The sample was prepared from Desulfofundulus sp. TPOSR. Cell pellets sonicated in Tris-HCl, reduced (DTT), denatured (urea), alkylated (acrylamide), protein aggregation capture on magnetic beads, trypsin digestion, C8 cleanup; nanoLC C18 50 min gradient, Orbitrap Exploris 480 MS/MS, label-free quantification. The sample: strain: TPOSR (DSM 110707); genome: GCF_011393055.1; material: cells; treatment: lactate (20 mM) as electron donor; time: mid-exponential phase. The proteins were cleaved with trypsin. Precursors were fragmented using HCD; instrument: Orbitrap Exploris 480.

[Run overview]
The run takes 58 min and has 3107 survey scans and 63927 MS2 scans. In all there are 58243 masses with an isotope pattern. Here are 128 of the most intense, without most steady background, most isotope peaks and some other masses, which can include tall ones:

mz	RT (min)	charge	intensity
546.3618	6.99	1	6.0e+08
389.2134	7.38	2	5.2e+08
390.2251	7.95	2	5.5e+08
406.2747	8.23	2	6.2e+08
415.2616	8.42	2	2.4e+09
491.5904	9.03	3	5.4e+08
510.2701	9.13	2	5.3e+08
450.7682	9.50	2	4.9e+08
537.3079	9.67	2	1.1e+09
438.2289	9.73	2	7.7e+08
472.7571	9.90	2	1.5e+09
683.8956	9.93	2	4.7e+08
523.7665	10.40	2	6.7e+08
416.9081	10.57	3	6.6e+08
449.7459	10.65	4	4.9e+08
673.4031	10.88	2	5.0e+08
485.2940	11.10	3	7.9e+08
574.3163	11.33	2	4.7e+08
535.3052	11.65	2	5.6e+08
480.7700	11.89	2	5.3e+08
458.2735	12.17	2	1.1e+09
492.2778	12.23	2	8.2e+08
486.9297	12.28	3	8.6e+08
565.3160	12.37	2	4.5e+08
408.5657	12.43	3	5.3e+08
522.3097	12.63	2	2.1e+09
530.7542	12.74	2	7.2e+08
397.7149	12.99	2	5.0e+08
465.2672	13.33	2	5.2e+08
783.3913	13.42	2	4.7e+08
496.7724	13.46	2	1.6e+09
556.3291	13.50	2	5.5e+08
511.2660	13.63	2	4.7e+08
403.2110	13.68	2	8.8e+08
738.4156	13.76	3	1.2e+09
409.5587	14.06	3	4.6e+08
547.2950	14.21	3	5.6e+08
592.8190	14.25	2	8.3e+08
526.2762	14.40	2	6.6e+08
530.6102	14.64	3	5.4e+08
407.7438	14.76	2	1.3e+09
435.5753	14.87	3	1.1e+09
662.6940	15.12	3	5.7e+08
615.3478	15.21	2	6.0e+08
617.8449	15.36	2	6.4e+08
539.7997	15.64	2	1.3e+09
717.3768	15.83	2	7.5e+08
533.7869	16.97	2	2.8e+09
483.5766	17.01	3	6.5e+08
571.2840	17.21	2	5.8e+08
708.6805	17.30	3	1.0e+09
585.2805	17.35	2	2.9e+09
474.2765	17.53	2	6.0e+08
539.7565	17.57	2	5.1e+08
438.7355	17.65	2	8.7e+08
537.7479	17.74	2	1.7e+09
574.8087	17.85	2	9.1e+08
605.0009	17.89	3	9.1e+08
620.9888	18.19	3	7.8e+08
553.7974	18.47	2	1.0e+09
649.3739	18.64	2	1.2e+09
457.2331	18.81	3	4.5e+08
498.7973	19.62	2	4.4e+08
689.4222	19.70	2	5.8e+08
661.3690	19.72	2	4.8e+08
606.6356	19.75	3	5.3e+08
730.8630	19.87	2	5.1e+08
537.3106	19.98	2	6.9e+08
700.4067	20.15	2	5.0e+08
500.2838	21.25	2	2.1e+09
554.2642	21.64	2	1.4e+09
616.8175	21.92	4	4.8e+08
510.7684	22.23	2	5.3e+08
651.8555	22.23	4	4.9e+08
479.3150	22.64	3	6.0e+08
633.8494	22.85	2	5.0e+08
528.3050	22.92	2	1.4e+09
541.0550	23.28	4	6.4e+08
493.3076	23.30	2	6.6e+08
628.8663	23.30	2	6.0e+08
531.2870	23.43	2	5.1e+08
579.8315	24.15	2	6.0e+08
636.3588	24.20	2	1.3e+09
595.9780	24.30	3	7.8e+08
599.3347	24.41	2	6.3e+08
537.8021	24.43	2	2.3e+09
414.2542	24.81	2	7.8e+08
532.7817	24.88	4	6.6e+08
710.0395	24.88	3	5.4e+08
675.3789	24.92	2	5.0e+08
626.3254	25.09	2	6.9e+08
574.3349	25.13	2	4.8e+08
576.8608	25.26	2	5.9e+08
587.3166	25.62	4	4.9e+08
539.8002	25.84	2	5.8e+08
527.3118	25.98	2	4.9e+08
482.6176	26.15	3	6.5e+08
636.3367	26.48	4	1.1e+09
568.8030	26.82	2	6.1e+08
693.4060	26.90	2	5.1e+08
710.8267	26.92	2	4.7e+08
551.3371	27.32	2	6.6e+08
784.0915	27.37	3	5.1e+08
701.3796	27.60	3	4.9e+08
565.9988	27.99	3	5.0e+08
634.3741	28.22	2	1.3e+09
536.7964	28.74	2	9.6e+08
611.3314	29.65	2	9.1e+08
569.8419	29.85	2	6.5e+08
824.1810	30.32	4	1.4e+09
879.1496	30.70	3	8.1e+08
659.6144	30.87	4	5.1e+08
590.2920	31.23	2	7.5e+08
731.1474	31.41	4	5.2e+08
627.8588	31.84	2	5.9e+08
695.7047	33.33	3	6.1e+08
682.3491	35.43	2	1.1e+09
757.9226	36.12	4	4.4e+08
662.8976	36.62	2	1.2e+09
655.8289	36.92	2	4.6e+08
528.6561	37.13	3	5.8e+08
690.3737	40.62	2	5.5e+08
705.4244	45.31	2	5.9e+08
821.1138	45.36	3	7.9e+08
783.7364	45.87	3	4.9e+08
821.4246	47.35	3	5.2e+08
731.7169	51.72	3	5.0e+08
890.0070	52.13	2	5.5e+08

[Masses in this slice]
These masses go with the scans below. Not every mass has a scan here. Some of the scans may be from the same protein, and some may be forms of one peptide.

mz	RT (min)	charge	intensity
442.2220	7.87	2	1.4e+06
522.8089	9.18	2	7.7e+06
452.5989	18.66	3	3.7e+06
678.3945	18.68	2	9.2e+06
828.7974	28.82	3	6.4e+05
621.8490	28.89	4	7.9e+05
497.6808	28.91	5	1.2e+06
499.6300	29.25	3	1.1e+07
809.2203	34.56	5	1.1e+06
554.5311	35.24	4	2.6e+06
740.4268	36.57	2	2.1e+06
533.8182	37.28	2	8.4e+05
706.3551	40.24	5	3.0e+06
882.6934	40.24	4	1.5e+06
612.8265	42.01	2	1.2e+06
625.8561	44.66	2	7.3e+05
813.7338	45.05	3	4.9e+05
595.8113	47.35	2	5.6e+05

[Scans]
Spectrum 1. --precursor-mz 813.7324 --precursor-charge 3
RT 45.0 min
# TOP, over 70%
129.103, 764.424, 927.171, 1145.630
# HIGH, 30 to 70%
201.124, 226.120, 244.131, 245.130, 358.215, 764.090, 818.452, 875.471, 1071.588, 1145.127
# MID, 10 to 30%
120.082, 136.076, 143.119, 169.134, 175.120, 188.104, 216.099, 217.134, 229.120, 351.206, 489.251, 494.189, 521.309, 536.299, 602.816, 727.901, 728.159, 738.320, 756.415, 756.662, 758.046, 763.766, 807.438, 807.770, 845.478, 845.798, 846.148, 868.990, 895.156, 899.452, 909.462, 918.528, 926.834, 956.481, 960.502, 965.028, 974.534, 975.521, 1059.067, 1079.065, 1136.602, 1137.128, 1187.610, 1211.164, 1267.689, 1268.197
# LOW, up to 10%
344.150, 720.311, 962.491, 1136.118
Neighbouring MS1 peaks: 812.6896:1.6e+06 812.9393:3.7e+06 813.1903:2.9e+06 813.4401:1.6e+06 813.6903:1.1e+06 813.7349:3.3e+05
Best candidate: NTYDMIIVDSTDPVGPAEGLFGK, probability 90%
Protein: Polyamine aminopropyltransferase (speE, A0A1M6L4E5, Desulfofundulus thermosubterraneus)
Annotated peaks:
351.206	y3 +FGK
521.309	y5 +GL
818.452	y8 +PAE
875.471	y9 +G
974.534	y10 +V
1071.588	y11 +P
536.299	y11^2+
216.099	b2 +NT
494.189	b4 +YD
738.320	b6 +MI
129.103	y1-H2O
720.311	b6-H2O
188.104	a2
120.082	imm(F)
136.076	imm(Y)

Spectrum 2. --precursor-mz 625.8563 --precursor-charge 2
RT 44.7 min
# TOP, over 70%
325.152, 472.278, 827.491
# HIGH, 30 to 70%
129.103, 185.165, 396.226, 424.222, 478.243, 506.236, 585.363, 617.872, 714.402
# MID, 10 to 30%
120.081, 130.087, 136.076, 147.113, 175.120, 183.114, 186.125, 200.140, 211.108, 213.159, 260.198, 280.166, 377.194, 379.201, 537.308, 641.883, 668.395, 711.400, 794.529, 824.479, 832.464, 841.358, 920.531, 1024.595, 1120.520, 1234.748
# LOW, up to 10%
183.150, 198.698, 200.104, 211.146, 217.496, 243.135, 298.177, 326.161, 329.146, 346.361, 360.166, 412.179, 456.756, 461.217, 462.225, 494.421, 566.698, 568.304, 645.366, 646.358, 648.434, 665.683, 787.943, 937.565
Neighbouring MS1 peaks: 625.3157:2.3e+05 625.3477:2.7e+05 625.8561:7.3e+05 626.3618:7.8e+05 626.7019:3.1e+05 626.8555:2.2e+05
Best candidate: (pyro)-QVNVLELPDLK, probability 99%
Protein: Polyamine aminopropyltransferase (speE, A0A1M6L4E5, Desulfofundulus thermosubterraneus)
Annotated peaks:
147.113	y1 +K
260.198	y2 +L
472.278	y4 +PD
585.363	y5 +L
714.402	y6 +E
827.491	y7 +L
211.108	b2 +(pyro)-QV
325.152	b3 +N
424.222	b4 +V
537.308	b5 +L
129.103	y1-H2O
130.087	y1-NH3
183.114	a2
396.226	a4

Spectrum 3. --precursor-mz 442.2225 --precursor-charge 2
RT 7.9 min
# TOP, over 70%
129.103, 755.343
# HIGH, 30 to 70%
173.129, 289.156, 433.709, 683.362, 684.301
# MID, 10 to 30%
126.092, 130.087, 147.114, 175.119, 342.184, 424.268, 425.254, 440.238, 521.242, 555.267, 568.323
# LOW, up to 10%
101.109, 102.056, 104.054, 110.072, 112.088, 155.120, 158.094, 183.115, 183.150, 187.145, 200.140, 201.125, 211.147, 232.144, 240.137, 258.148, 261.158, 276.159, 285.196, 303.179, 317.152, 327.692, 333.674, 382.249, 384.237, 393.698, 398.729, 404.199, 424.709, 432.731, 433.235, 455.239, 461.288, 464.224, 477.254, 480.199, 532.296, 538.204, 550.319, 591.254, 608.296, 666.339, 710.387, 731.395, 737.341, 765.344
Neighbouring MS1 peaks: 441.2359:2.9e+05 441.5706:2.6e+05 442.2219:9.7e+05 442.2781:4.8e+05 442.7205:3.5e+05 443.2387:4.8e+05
Best candidate: KAYGGMEK, probability 99%
Protein: Putrescine aminotransferase (SAMN02745219_02967, A0A1M6KTR8, Desulfofundulus thermosubterraneus)
Annotated peaks:
147.114	y1 +K
276.159	y2 +E
464.224	y4 +GM
521.242	y5 +G
684.301	y6 +Y
755.343	y7 +A
200.140	b2 +KA
477.254	b5 +YGG
608.296	b6 +M
737.341	b7 +E
129.103	y1-H2O
130.087	y1-NH3
258.148	y2-H2O
183.115	b2-NH3
591.254	b6-NH3
101.109	a1
433.709	parent-NH3^2+
102.056	imm(E)
104.054	imm(M)

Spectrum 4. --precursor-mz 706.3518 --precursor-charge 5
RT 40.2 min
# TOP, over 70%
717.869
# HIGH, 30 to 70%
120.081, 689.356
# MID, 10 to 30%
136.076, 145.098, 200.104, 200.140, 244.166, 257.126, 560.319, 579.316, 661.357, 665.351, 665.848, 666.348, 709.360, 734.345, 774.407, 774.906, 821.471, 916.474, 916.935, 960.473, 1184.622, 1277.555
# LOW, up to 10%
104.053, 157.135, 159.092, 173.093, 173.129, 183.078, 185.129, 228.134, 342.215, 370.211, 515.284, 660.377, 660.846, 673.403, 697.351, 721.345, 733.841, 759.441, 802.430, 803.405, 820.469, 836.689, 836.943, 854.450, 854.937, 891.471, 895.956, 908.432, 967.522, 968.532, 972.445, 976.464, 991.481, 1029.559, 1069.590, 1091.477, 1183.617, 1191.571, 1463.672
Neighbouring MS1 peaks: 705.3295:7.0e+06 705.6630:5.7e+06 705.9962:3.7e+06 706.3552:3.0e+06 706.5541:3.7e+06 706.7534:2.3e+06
Best candidate: AQGIS(fo)VWDSQGREYLDFLGGYGALNLGHNHPK, probability 20% / AQGISVWDS(fo)QGREYLDFLGGYGALNLGHNHPK, probability 20%
The doubt is over which residue is modified.
Protein: Putrescine aminotransferase (SAMN02745219_02967, A0A1M6KTR8, Desulfofundulus thermosubterraneus), if the peptide is right
Annotated peaks, taking the likeliest candidate:
244.166	y2 +PK
689.356	y6
802.430	y7 +L
916.474	y8 +N
1029.559	y9 +L
515.284	y9^2+
579.316	y11^2+ +GA
660.846	y12^2+ +Y
717.869	y14^2+ +GG
774.407	y15^2+ +L
200.104	b2 +AQ
257.126	b3 +G
370.211	b4 +I
972.445	b9
709.360	y14-NH3^2+
183.078	b2-NH3
908.432	b16-H2O^2+
342.215	a4
157.135	int AL-CO
185.129	int AL
200.140	int LN-CO
228.134	int LN
120.081	imm(F)
136.076	imm(Y)
159.092	imm(W)
774.906	y15^2+ iso1

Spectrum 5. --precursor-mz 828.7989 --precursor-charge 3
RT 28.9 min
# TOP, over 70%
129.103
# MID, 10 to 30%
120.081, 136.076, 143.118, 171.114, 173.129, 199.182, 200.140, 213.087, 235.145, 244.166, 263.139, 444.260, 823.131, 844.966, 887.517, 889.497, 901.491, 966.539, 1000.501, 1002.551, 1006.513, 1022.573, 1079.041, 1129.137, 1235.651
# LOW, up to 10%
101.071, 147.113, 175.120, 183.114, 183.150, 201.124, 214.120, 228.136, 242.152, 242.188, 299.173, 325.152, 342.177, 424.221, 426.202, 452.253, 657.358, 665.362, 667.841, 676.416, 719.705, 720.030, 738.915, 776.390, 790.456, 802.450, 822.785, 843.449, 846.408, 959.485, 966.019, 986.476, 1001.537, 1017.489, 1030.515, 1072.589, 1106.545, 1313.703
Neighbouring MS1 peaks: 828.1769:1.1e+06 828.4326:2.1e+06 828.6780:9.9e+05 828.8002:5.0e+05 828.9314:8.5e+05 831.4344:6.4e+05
Best candidate: QVNVLELPDLKTKYYSPAIHR, probability 99%
Protein: Polyamine aminopropyltransferase (speE, A0A1M6L4E5, Desulfofundulus thermosubterraneus)
Annotated peaks:
175.120	y1 +R
843.449	y7
1006.513	y8 +Y
1235.651	y10 +TK
738.915	y12^2+ +LK
844.966	y14^2+ +PD
901.491	y15^2+ +L
966.019	y16^2+ +E
1022.573	y17^2+ +L
1129.137	y19^2+ +NV
228.136	b2 +QV
342.177	b3 +N
325.152	b3-NH3
424.221	b4-NH3
665.362	b6-H2O
101.071	a1
200.140	a2
822.785	parent-H2O^3+
823.131	parent-NH3^3+
136.076	imm(Y)

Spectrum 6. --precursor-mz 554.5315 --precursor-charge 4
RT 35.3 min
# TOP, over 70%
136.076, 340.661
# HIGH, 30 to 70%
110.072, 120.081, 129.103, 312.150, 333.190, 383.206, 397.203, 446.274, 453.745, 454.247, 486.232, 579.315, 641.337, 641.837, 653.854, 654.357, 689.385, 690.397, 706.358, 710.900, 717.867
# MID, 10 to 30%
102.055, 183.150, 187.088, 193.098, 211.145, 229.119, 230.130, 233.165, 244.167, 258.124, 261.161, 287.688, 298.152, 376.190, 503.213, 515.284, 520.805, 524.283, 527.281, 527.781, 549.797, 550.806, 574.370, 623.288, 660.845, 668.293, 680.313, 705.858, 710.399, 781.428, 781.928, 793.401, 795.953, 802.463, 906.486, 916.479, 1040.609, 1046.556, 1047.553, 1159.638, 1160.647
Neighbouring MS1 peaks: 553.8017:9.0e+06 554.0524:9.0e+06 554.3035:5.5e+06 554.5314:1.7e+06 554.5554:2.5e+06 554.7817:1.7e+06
Best candidate: EYLDFLGGYGALNLGHNHPK, probability 90%
Protein: Putrescine aminotransferase (SAMN02745219_02967, A0A1M6KTR8, Desulfofundulus thermosubterraneus)
Annotated peaks:
244.167	y2 +PK
916.479	y8
515.284	y9^2+ +L
550.806	y10^2+ +A
579.315	y11^2+ +G
660.845	y12^2+ +Y
717.867	y14^2+ +GG
668.293	b5
129.103	y1-H2O
503.213	b4-H2O
102.055	a1
376.190	int LDF
110.072	imm(H)
120.081	imm(F)
136.076	imm(Y)

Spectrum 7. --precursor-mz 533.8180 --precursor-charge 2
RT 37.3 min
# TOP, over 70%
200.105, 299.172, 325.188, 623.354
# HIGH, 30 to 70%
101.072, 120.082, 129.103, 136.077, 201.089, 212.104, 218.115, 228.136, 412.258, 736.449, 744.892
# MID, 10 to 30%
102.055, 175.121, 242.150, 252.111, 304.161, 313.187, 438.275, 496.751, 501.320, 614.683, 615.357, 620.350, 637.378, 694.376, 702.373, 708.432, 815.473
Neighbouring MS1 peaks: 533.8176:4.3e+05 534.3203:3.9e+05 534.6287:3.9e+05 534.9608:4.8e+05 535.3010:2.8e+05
Best candidate: VQALPNILQA, probability 99%
Protein: Putrescine aminotransferase (SAMN02745219_02967, A0A1M6KTR8, Desulfofundulus thermosubterraneus)
Annotated peaks:
218.115	y2 +QA
228.136	b2 +VQ
299.172	b3 +A
412.258	b4 +L
623.354	b6 +PN
200.105	y2-H2O
201.089	y2-NH3
313.187	y3-H2O
325.188	int LPN
438.275	int LPNI
101.072	imm(Q)

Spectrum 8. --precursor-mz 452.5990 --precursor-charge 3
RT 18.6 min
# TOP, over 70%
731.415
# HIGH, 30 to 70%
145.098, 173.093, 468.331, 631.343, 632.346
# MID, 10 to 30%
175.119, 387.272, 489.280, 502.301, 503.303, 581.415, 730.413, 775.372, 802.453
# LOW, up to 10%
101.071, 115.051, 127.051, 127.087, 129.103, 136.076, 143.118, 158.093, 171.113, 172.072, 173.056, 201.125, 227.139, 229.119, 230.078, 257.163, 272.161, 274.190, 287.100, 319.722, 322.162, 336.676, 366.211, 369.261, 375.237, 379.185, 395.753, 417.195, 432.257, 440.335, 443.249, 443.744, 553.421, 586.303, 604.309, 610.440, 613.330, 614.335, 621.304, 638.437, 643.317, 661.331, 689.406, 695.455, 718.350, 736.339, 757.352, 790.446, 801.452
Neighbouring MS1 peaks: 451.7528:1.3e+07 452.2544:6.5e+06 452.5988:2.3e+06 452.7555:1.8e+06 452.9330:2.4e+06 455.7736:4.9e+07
Best candidate: RVLVIGGGDGGSIR, probability 99%
Protein: Polyamine aminopropyltransferase (speE, A0A1M6L4E5, Desulfofundulus thermosubterraneus)
Annotated peaks:
175.119	y1 +R
375.237	y3 +SI
432.257	y4 +G
489.280	y5 +G
604.309	y6 +D
661.331	y7 +G
718.350	y8 +G
775.372	y9 +G
369.261	b3 +RVL
468.331	b4 +V
581.415	b5 +I
638.437	b6 +G
319.722	b6^2+
695.455	b7 +G
158.093	y1-NH3
643.317	y7-H2O
322.162	y7-H2O^2+
379.185	y9-H2O^2+
440.335	a4
553.421	a5
610.440	a6
172.072	int GGG
230.078	int GGD
287.100	int GGGD

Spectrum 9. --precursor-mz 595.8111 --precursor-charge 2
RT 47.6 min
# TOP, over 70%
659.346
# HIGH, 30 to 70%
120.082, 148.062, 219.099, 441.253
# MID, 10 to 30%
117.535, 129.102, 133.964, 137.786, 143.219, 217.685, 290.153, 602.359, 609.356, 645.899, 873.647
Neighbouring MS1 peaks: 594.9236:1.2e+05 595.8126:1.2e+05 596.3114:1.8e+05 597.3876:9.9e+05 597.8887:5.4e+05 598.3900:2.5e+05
Best candidate: AAFELPPFVAE, probability 85%
Protein: Polyamine aminopropyltransferase (speE, A0A1M6L4E5, Desulfofundulus thermosubterraneus)
Annotated peaks:
148.062	y1 +E
219.099	y2 +A
659.346	y6
290.153	b3 +AAF
441.253	int PPFV
120.082	imm(F)

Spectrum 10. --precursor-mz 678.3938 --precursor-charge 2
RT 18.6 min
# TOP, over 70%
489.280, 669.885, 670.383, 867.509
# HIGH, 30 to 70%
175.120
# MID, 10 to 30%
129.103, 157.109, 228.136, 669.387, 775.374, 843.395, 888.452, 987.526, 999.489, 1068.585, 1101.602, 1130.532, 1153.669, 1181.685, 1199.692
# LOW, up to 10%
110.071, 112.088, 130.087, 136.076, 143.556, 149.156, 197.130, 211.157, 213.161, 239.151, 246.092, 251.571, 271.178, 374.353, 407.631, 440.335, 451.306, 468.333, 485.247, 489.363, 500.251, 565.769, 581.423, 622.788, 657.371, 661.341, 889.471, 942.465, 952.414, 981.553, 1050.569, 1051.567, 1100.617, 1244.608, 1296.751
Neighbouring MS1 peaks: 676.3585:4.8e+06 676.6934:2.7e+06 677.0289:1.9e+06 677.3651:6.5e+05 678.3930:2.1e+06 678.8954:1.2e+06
Same neutral mass as scan 8, in a different charge state and at about the same time. The peaks in common include that scan's b4, y1, y5 and y9.
Best candidate: RVLVIGGGDGGSIR, probability 99%
Protein: Polyamine aminopropyltransferase (speE, A0A1M6L4E5, Desulfofundulus thermosubterraneus)
Annotated peaks:
175.120	y1 +R
489.280	y5
775.374	y9
888.452	y10 +I
987.526	y11 +V
1100.617	y12 +L
1199.692	y13 +V
468.333	b4
867.509	b9
981.553	b11 +GG
1068.585	b12 +S
157.109	y1-H2O
271.178	y2-NH3
239.151	b2-NH3
451.306	b4-NH3
1050.569	b12-H2O
1051.567	b12-NH3
440.335	a4
669.387	parent-H2O^2+
669.885	parent-NH3^2+
213.161	int VL
228.136	int IGG
112.088	imm(R-NH3)
670.383	parent-NH3^2+ iso1

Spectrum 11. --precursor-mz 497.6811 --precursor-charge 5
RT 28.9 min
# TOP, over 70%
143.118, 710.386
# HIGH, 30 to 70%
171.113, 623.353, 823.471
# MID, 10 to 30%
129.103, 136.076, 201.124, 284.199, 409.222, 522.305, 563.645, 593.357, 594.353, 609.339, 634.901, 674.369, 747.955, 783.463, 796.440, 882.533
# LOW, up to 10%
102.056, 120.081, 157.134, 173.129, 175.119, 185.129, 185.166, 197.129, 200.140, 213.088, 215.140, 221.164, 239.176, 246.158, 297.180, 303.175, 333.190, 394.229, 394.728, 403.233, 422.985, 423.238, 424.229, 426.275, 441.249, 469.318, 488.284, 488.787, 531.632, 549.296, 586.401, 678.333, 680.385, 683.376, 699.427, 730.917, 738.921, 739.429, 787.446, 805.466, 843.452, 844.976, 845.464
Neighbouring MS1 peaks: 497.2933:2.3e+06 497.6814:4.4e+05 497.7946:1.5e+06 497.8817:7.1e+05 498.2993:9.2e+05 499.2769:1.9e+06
The same neutral mass as scan 5, at another charge and at about the same time. Recurring here: scan 5's y1, y7, y12^2+ and y14^2+.
Best candidate: QVNVLELPDLKTKYYSPAIHR, probability 90%
Protein: Polyamine aminopropyltransferase (speE, A0A1M6L4E5, Desulfofundulus thermosubterraneus)
Annotated peaks:
175.119	y1 +R
593.357	y5
297.180	y5^2+
680.385	y6 +S
843.452	y7 +Y
738.921	y12^2+
796.440	y13^2+ +D
844.976	y14^2+ +P
563.645	y14^3+
441.249	b4
683.376	b6 +LE
609.339	y10-H2O^2+
787.446	y13-H2O^2+
423.238	b4-H2O
424.229	b4-NH3
200.140	a2
102.056	imm(E)
136.076	imm(Y)
739.429	y12^2+ iso1
Looks chimeric with: GILSTIYAR/2 at m/z 497.29, with b2 171.113, y2 246.158, b3 284.199, y3 409.222, y4 522.305, y5 623.353, y6 710.386, y7 823.471

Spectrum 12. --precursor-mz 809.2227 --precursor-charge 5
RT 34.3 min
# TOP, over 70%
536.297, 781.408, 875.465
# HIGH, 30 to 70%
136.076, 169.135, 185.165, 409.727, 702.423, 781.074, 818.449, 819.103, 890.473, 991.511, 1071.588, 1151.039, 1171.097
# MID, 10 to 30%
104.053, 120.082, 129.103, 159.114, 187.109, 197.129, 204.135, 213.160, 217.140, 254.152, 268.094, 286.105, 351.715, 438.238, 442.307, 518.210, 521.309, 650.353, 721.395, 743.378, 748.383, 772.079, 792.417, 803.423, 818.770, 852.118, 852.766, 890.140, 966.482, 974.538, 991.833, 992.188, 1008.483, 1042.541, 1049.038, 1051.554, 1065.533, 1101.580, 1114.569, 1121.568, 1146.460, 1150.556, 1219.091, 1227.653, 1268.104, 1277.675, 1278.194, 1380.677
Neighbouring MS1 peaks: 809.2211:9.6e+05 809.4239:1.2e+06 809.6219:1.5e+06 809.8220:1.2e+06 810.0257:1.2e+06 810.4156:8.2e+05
Compared with scan 1, the neutral mass is about 1602.90 Da heavier. Recurring here: scan 1's y5, y8, y9, y10, y11 and y11^2+.
Best candidate: VIVDDGIKHVKENRNTYDMIIVDSTDPVGPAEGLFGK, probability 90%
Protein: Polyamine aminopropyltransferase (speE, A0A1M6L4E5, Desulfofundulus thermosubterraneus)
Annotated peaks:
204.135	y2 +GK
521.309	y5 +GLF
650.353	y6 +E
721.395	y7 +A
818.449	y8 +P
409.727	y8^2+
875.465	y9 +G
438.238	y9^2+
974.538	y10 +V
1071.588	y11 +P
536.297	y11^2+
213.160	b2 +VI
1049.038	b18^2+
1114.569	b19^2+ +M
743.378	b19^3+
1171.097	b20^2+ +I
781.074	b20^3+
1227.653	b21^2+ +I
818.770	b21^3+
890.140	b23^3+ +VD
129.103	y1-H2O
187.109	y2-NH3
185.165	a2
169.135	int PV-CO
197.129	int PV
254.152	int PVG
104.053	imm(M)
120.082	imm(F)
136.076	imm(Y)
781.408	b20^3+ iso1
819.103	b21^3+ iso1
890.473	b23^3+ iso1

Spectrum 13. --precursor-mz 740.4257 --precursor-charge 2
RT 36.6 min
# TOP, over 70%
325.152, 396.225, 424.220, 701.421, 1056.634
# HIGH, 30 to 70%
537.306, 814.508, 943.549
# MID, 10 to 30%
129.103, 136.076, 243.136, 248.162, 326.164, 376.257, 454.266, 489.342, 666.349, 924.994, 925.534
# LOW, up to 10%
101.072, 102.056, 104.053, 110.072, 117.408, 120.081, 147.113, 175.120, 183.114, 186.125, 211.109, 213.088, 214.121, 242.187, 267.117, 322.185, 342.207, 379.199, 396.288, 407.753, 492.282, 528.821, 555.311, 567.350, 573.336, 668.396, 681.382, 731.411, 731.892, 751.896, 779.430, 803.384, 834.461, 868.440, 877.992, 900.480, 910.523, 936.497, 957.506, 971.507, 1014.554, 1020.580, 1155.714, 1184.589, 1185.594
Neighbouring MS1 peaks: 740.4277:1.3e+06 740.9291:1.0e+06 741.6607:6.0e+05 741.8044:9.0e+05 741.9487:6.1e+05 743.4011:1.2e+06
Against scan 2, the neutral mass is about 229.14 Da heavier. Shared peaks include that scan's b2, b3, b4, b5 and y1. Moved by the same mass: that scan's y2 to 489.342 (y4 here), y4 to 701.421 (y6 here), y5 to 814.508 (y7 here), y6 to 943.549 (y8 here), y7 to 1056.634 (y9 here).
Best candidate: (pyro)-QVNVLELPDLKTK, probability 99%
Protein: Polyamine aminopropyltransferase (speE, A0A1M6L4E5, Desulfofundulus thermosubterraneus)
Annotated peaks:
147.113	y1 +K
248.162	y2 +T
376.257	y3 +K
489.342	y4 +L
701.421	y6 +PD
814.508	y7 +L
407.753	y7^2+
943.549	y8 +E
1056.634	y9 +L
528.821	y9^2+
1155.714	y10 +V
211.109	b2 +(pyro)-QV
325.152	b3 +N
424.220	b4 +V
537.306	b5 +L
666.349	b6 +E
779.430	b7 +L
129.103	y1-H2O
342.207	y6-H2O^2+
925.534	y8-H2O
183.114	a2
396.225	a4
186.125	int VN-CO
213.088	int PD
214.121	int VN
242.187	int LK
243.136	int LE
454.266	int PDLK
101.072	imm(Q)
102.056	imm(E)

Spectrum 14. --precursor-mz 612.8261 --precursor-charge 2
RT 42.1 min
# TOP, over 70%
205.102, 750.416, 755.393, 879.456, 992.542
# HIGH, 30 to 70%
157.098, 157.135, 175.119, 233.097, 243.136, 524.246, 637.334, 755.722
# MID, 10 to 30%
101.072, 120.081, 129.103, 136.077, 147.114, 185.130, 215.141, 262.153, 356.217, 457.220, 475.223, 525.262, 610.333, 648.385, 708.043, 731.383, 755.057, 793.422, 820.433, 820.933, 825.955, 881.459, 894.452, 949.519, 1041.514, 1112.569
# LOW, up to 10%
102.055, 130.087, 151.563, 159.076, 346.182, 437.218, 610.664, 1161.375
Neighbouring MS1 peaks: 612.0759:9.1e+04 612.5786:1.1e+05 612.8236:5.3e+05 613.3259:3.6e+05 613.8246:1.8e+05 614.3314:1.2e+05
Best candidate: TMLELLSFDR, probability 90%
Protein: Putrescine aminotransferase (SAMN02745219_02967, A0A1M6KTR8, Desulfofundulus thermosubterraneus)
Annotated peaks:
175.119	y1 +R
437.218	y3 +FD
524.246	y4 +S
637.334	y5 +L
750.416	y6 +L
879.456	y7 +E
992.542	y8 +L
233.097	b2 +TM
346.182	b3 +L
475.223	b4 +E
457.220	b4-H2O
205.102	a2
215.141	int LE-CO
243.136	int LE
356.217	int LEL
102.055	imm(E)
120.081	imm(F)

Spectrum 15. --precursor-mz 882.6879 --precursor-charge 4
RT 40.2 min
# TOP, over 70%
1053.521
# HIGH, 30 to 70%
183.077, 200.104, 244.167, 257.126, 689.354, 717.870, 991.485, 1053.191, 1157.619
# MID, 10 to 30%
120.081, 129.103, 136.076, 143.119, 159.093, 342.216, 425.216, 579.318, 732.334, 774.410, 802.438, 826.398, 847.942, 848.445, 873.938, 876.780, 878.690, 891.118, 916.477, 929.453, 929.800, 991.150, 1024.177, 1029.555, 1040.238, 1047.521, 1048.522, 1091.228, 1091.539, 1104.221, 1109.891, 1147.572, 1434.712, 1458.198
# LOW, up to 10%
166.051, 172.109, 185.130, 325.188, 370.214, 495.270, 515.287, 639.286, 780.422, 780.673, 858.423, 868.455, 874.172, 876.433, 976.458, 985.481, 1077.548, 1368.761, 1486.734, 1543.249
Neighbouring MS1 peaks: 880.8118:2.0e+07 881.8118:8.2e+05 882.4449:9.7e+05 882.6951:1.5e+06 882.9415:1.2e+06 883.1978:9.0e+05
Compared with scan 6, this peptide measures about 1312.63 Da heavier. Recurring here: that scan's y2, y8, y9^2+, y11^2+ and y14^2+.
Best candidate: AQGISVWDS(fo)QGREYLDFLGGYGALNLGHNHPK, probability 50% / AQGIS(fo)VWDSQGREYLDFLGGYGALNLGHNHPK, probability 25%
The doubt is over which residue is modified.
Protein: Putrescine aminotransferase (SAMN02745219_02967, A0A1M6KTR8, Desulfofundulus thermosubterraneus), if the peptide is right
Annotated peaks, taking the likeliest candidate:
244.167	y2 +PK
495.270	y4 +NH
689.354	y6 +GH
802.438	y7 +L
916.477	y8 +N
1029.555	y9 +L
515.287	y9^2+
1157.619	y11 +GA
579.318	y11^2+
1434.712	y14 +GGY
717.870	y14^2+
774.410	y15^2+ +L
847.942	y16^2+ +F
891.118	y24^3+
929.453	y25^3+ +D
1486.734	y26^2+ +W
991.485	y26^3+
1053.521	y28^3+ +SV
200.104	b2 +AQ
257.126	b3 +G
370.214	b4 +I
1047.521	b18^2+
129.103	y1-H2O
183.077	b2-NH3
172.109	a2
342.216	a4
185.130	int AL
120.081	imm(F)
136.076	imm(Y)
159.093	imm(W)
848.445	y16^2+ iso1

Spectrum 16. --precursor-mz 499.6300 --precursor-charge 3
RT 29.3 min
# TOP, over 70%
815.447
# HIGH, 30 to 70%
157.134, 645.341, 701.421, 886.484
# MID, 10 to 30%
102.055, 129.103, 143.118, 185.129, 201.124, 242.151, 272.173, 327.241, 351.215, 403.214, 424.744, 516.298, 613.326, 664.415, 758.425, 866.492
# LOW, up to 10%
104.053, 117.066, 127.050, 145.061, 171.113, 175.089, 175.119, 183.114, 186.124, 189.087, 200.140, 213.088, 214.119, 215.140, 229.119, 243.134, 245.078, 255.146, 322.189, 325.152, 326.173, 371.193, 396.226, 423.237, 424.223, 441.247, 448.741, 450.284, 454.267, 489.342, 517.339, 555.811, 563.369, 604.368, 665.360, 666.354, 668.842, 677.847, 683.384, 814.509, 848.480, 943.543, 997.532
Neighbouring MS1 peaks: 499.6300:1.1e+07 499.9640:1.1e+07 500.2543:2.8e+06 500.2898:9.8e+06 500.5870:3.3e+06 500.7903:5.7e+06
Relative to scan 13, the neutral mass is about 17.03 Da heavier. Recurring here: that scan's y4, y6, y7 and y8. Moved by the same mass: that scan's b4 to 441.247.
Best candidate: QVNVLELPDLKTK, probability 90%
Protein: Polyamine aminopropyltransferase (speE, A0A1M6L4E5, Desulfofundulus thermosubterraneus)
Annotated peaks:
489.342	y4
604.368	y5 +D
701.421	y6 +P
351.215	y6^2+
814.509	y7 +L
943.543	y8 +E
441.247	b4
129.103	y1-H2O
325.152	b3-NH3
423.237	b4-H2O
424.223	b4-NH3
665.360	b6-H2O
666.354	b6-NH3
200.140	a2
102.055	imm(E)
Looks chimeric with: GSEDIM(ox)WTIKFR/3 at m/z 500.25, with b2 145.061, y1 175.119, y2 322.189, y3 450.284, y4 563.369, y5 664.415, y7 997.532

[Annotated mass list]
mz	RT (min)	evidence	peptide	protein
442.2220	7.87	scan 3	KAYGGMEK	Putrescine aminotransferase (A0A1M6KTR8)
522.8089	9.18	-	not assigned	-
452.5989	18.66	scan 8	RVLVIGGGDGGSIR	speE
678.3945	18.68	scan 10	RVLVIGGGDGGSIR	speE
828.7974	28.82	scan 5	QVNVLELPDLKTKYYSPAIHR	speE
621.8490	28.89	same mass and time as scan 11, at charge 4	QVNVLELPDLKTKYYSPAIHR	speE
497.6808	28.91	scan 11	QVNVLELPDLKTKYYSPAIHR	speE
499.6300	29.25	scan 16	QVNVLELPDLKTK	speE
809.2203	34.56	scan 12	VIVDDGIKHVKENRNTYDMIIVDSTDPVGPAEGLFGK	speE
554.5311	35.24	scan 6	EYLDFLGGYGALNLGHNHPK	Putrescine aminotransferase (A0A1M6KTR8)
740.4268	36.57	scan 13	(pyro)-QVNVLELPDLKTK	speE
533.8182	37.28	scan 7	VQALPNILQA	Putrescine aminotransferase (A0A1M6KTR8)
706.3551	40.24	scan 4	AQGIS(fo)VWDSQGREYLDFLGGYGALNLGHNHPK (only a guess)	Putrescine aminotransferase (A0A1M6KTR8), if the peptide is right
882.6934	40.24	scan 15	AQGISVWDS(fo)QGREYLDFLGGYGALNLGHNHPK (uncertain)	Putrescine aminotransferase (A0A1M6KTR8), if the peptide is right
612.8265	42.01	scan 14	TMLELLSFDR	Putrescine aminotransferase (A0A1M6KTR8)
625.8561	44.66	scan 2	(pyro)-QVNVLELPDLK	speE
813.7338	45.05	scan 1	NTYDMIIVDSTDPVGPAEGLFGK	speE
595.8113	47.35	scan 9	AAFELPPFVAE	speE

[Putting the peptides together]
- Scans 1, 2, 5, 8, 9, 10, 11, 12, 13 and 16: 7 peptides of Polyamine aminopropyltransferase (speE, A0A1M6L4E5, Desulfofundulus thermosubterraneus). These scans cover residues 78-91, 133-169 and 241-272 of its 277 residues.
- Scans 3, 6, 7 and 14: 4 peptides of Putrescine aminotransferase (SAMN02745219_02967, A0A1M6KTR8, Desulfofundulus thermosubterraneus). These scans cover residues 43-52, 69-88, 96-105 and 298-305 of its 472 residues. Scans 4 and 15 may belong here too.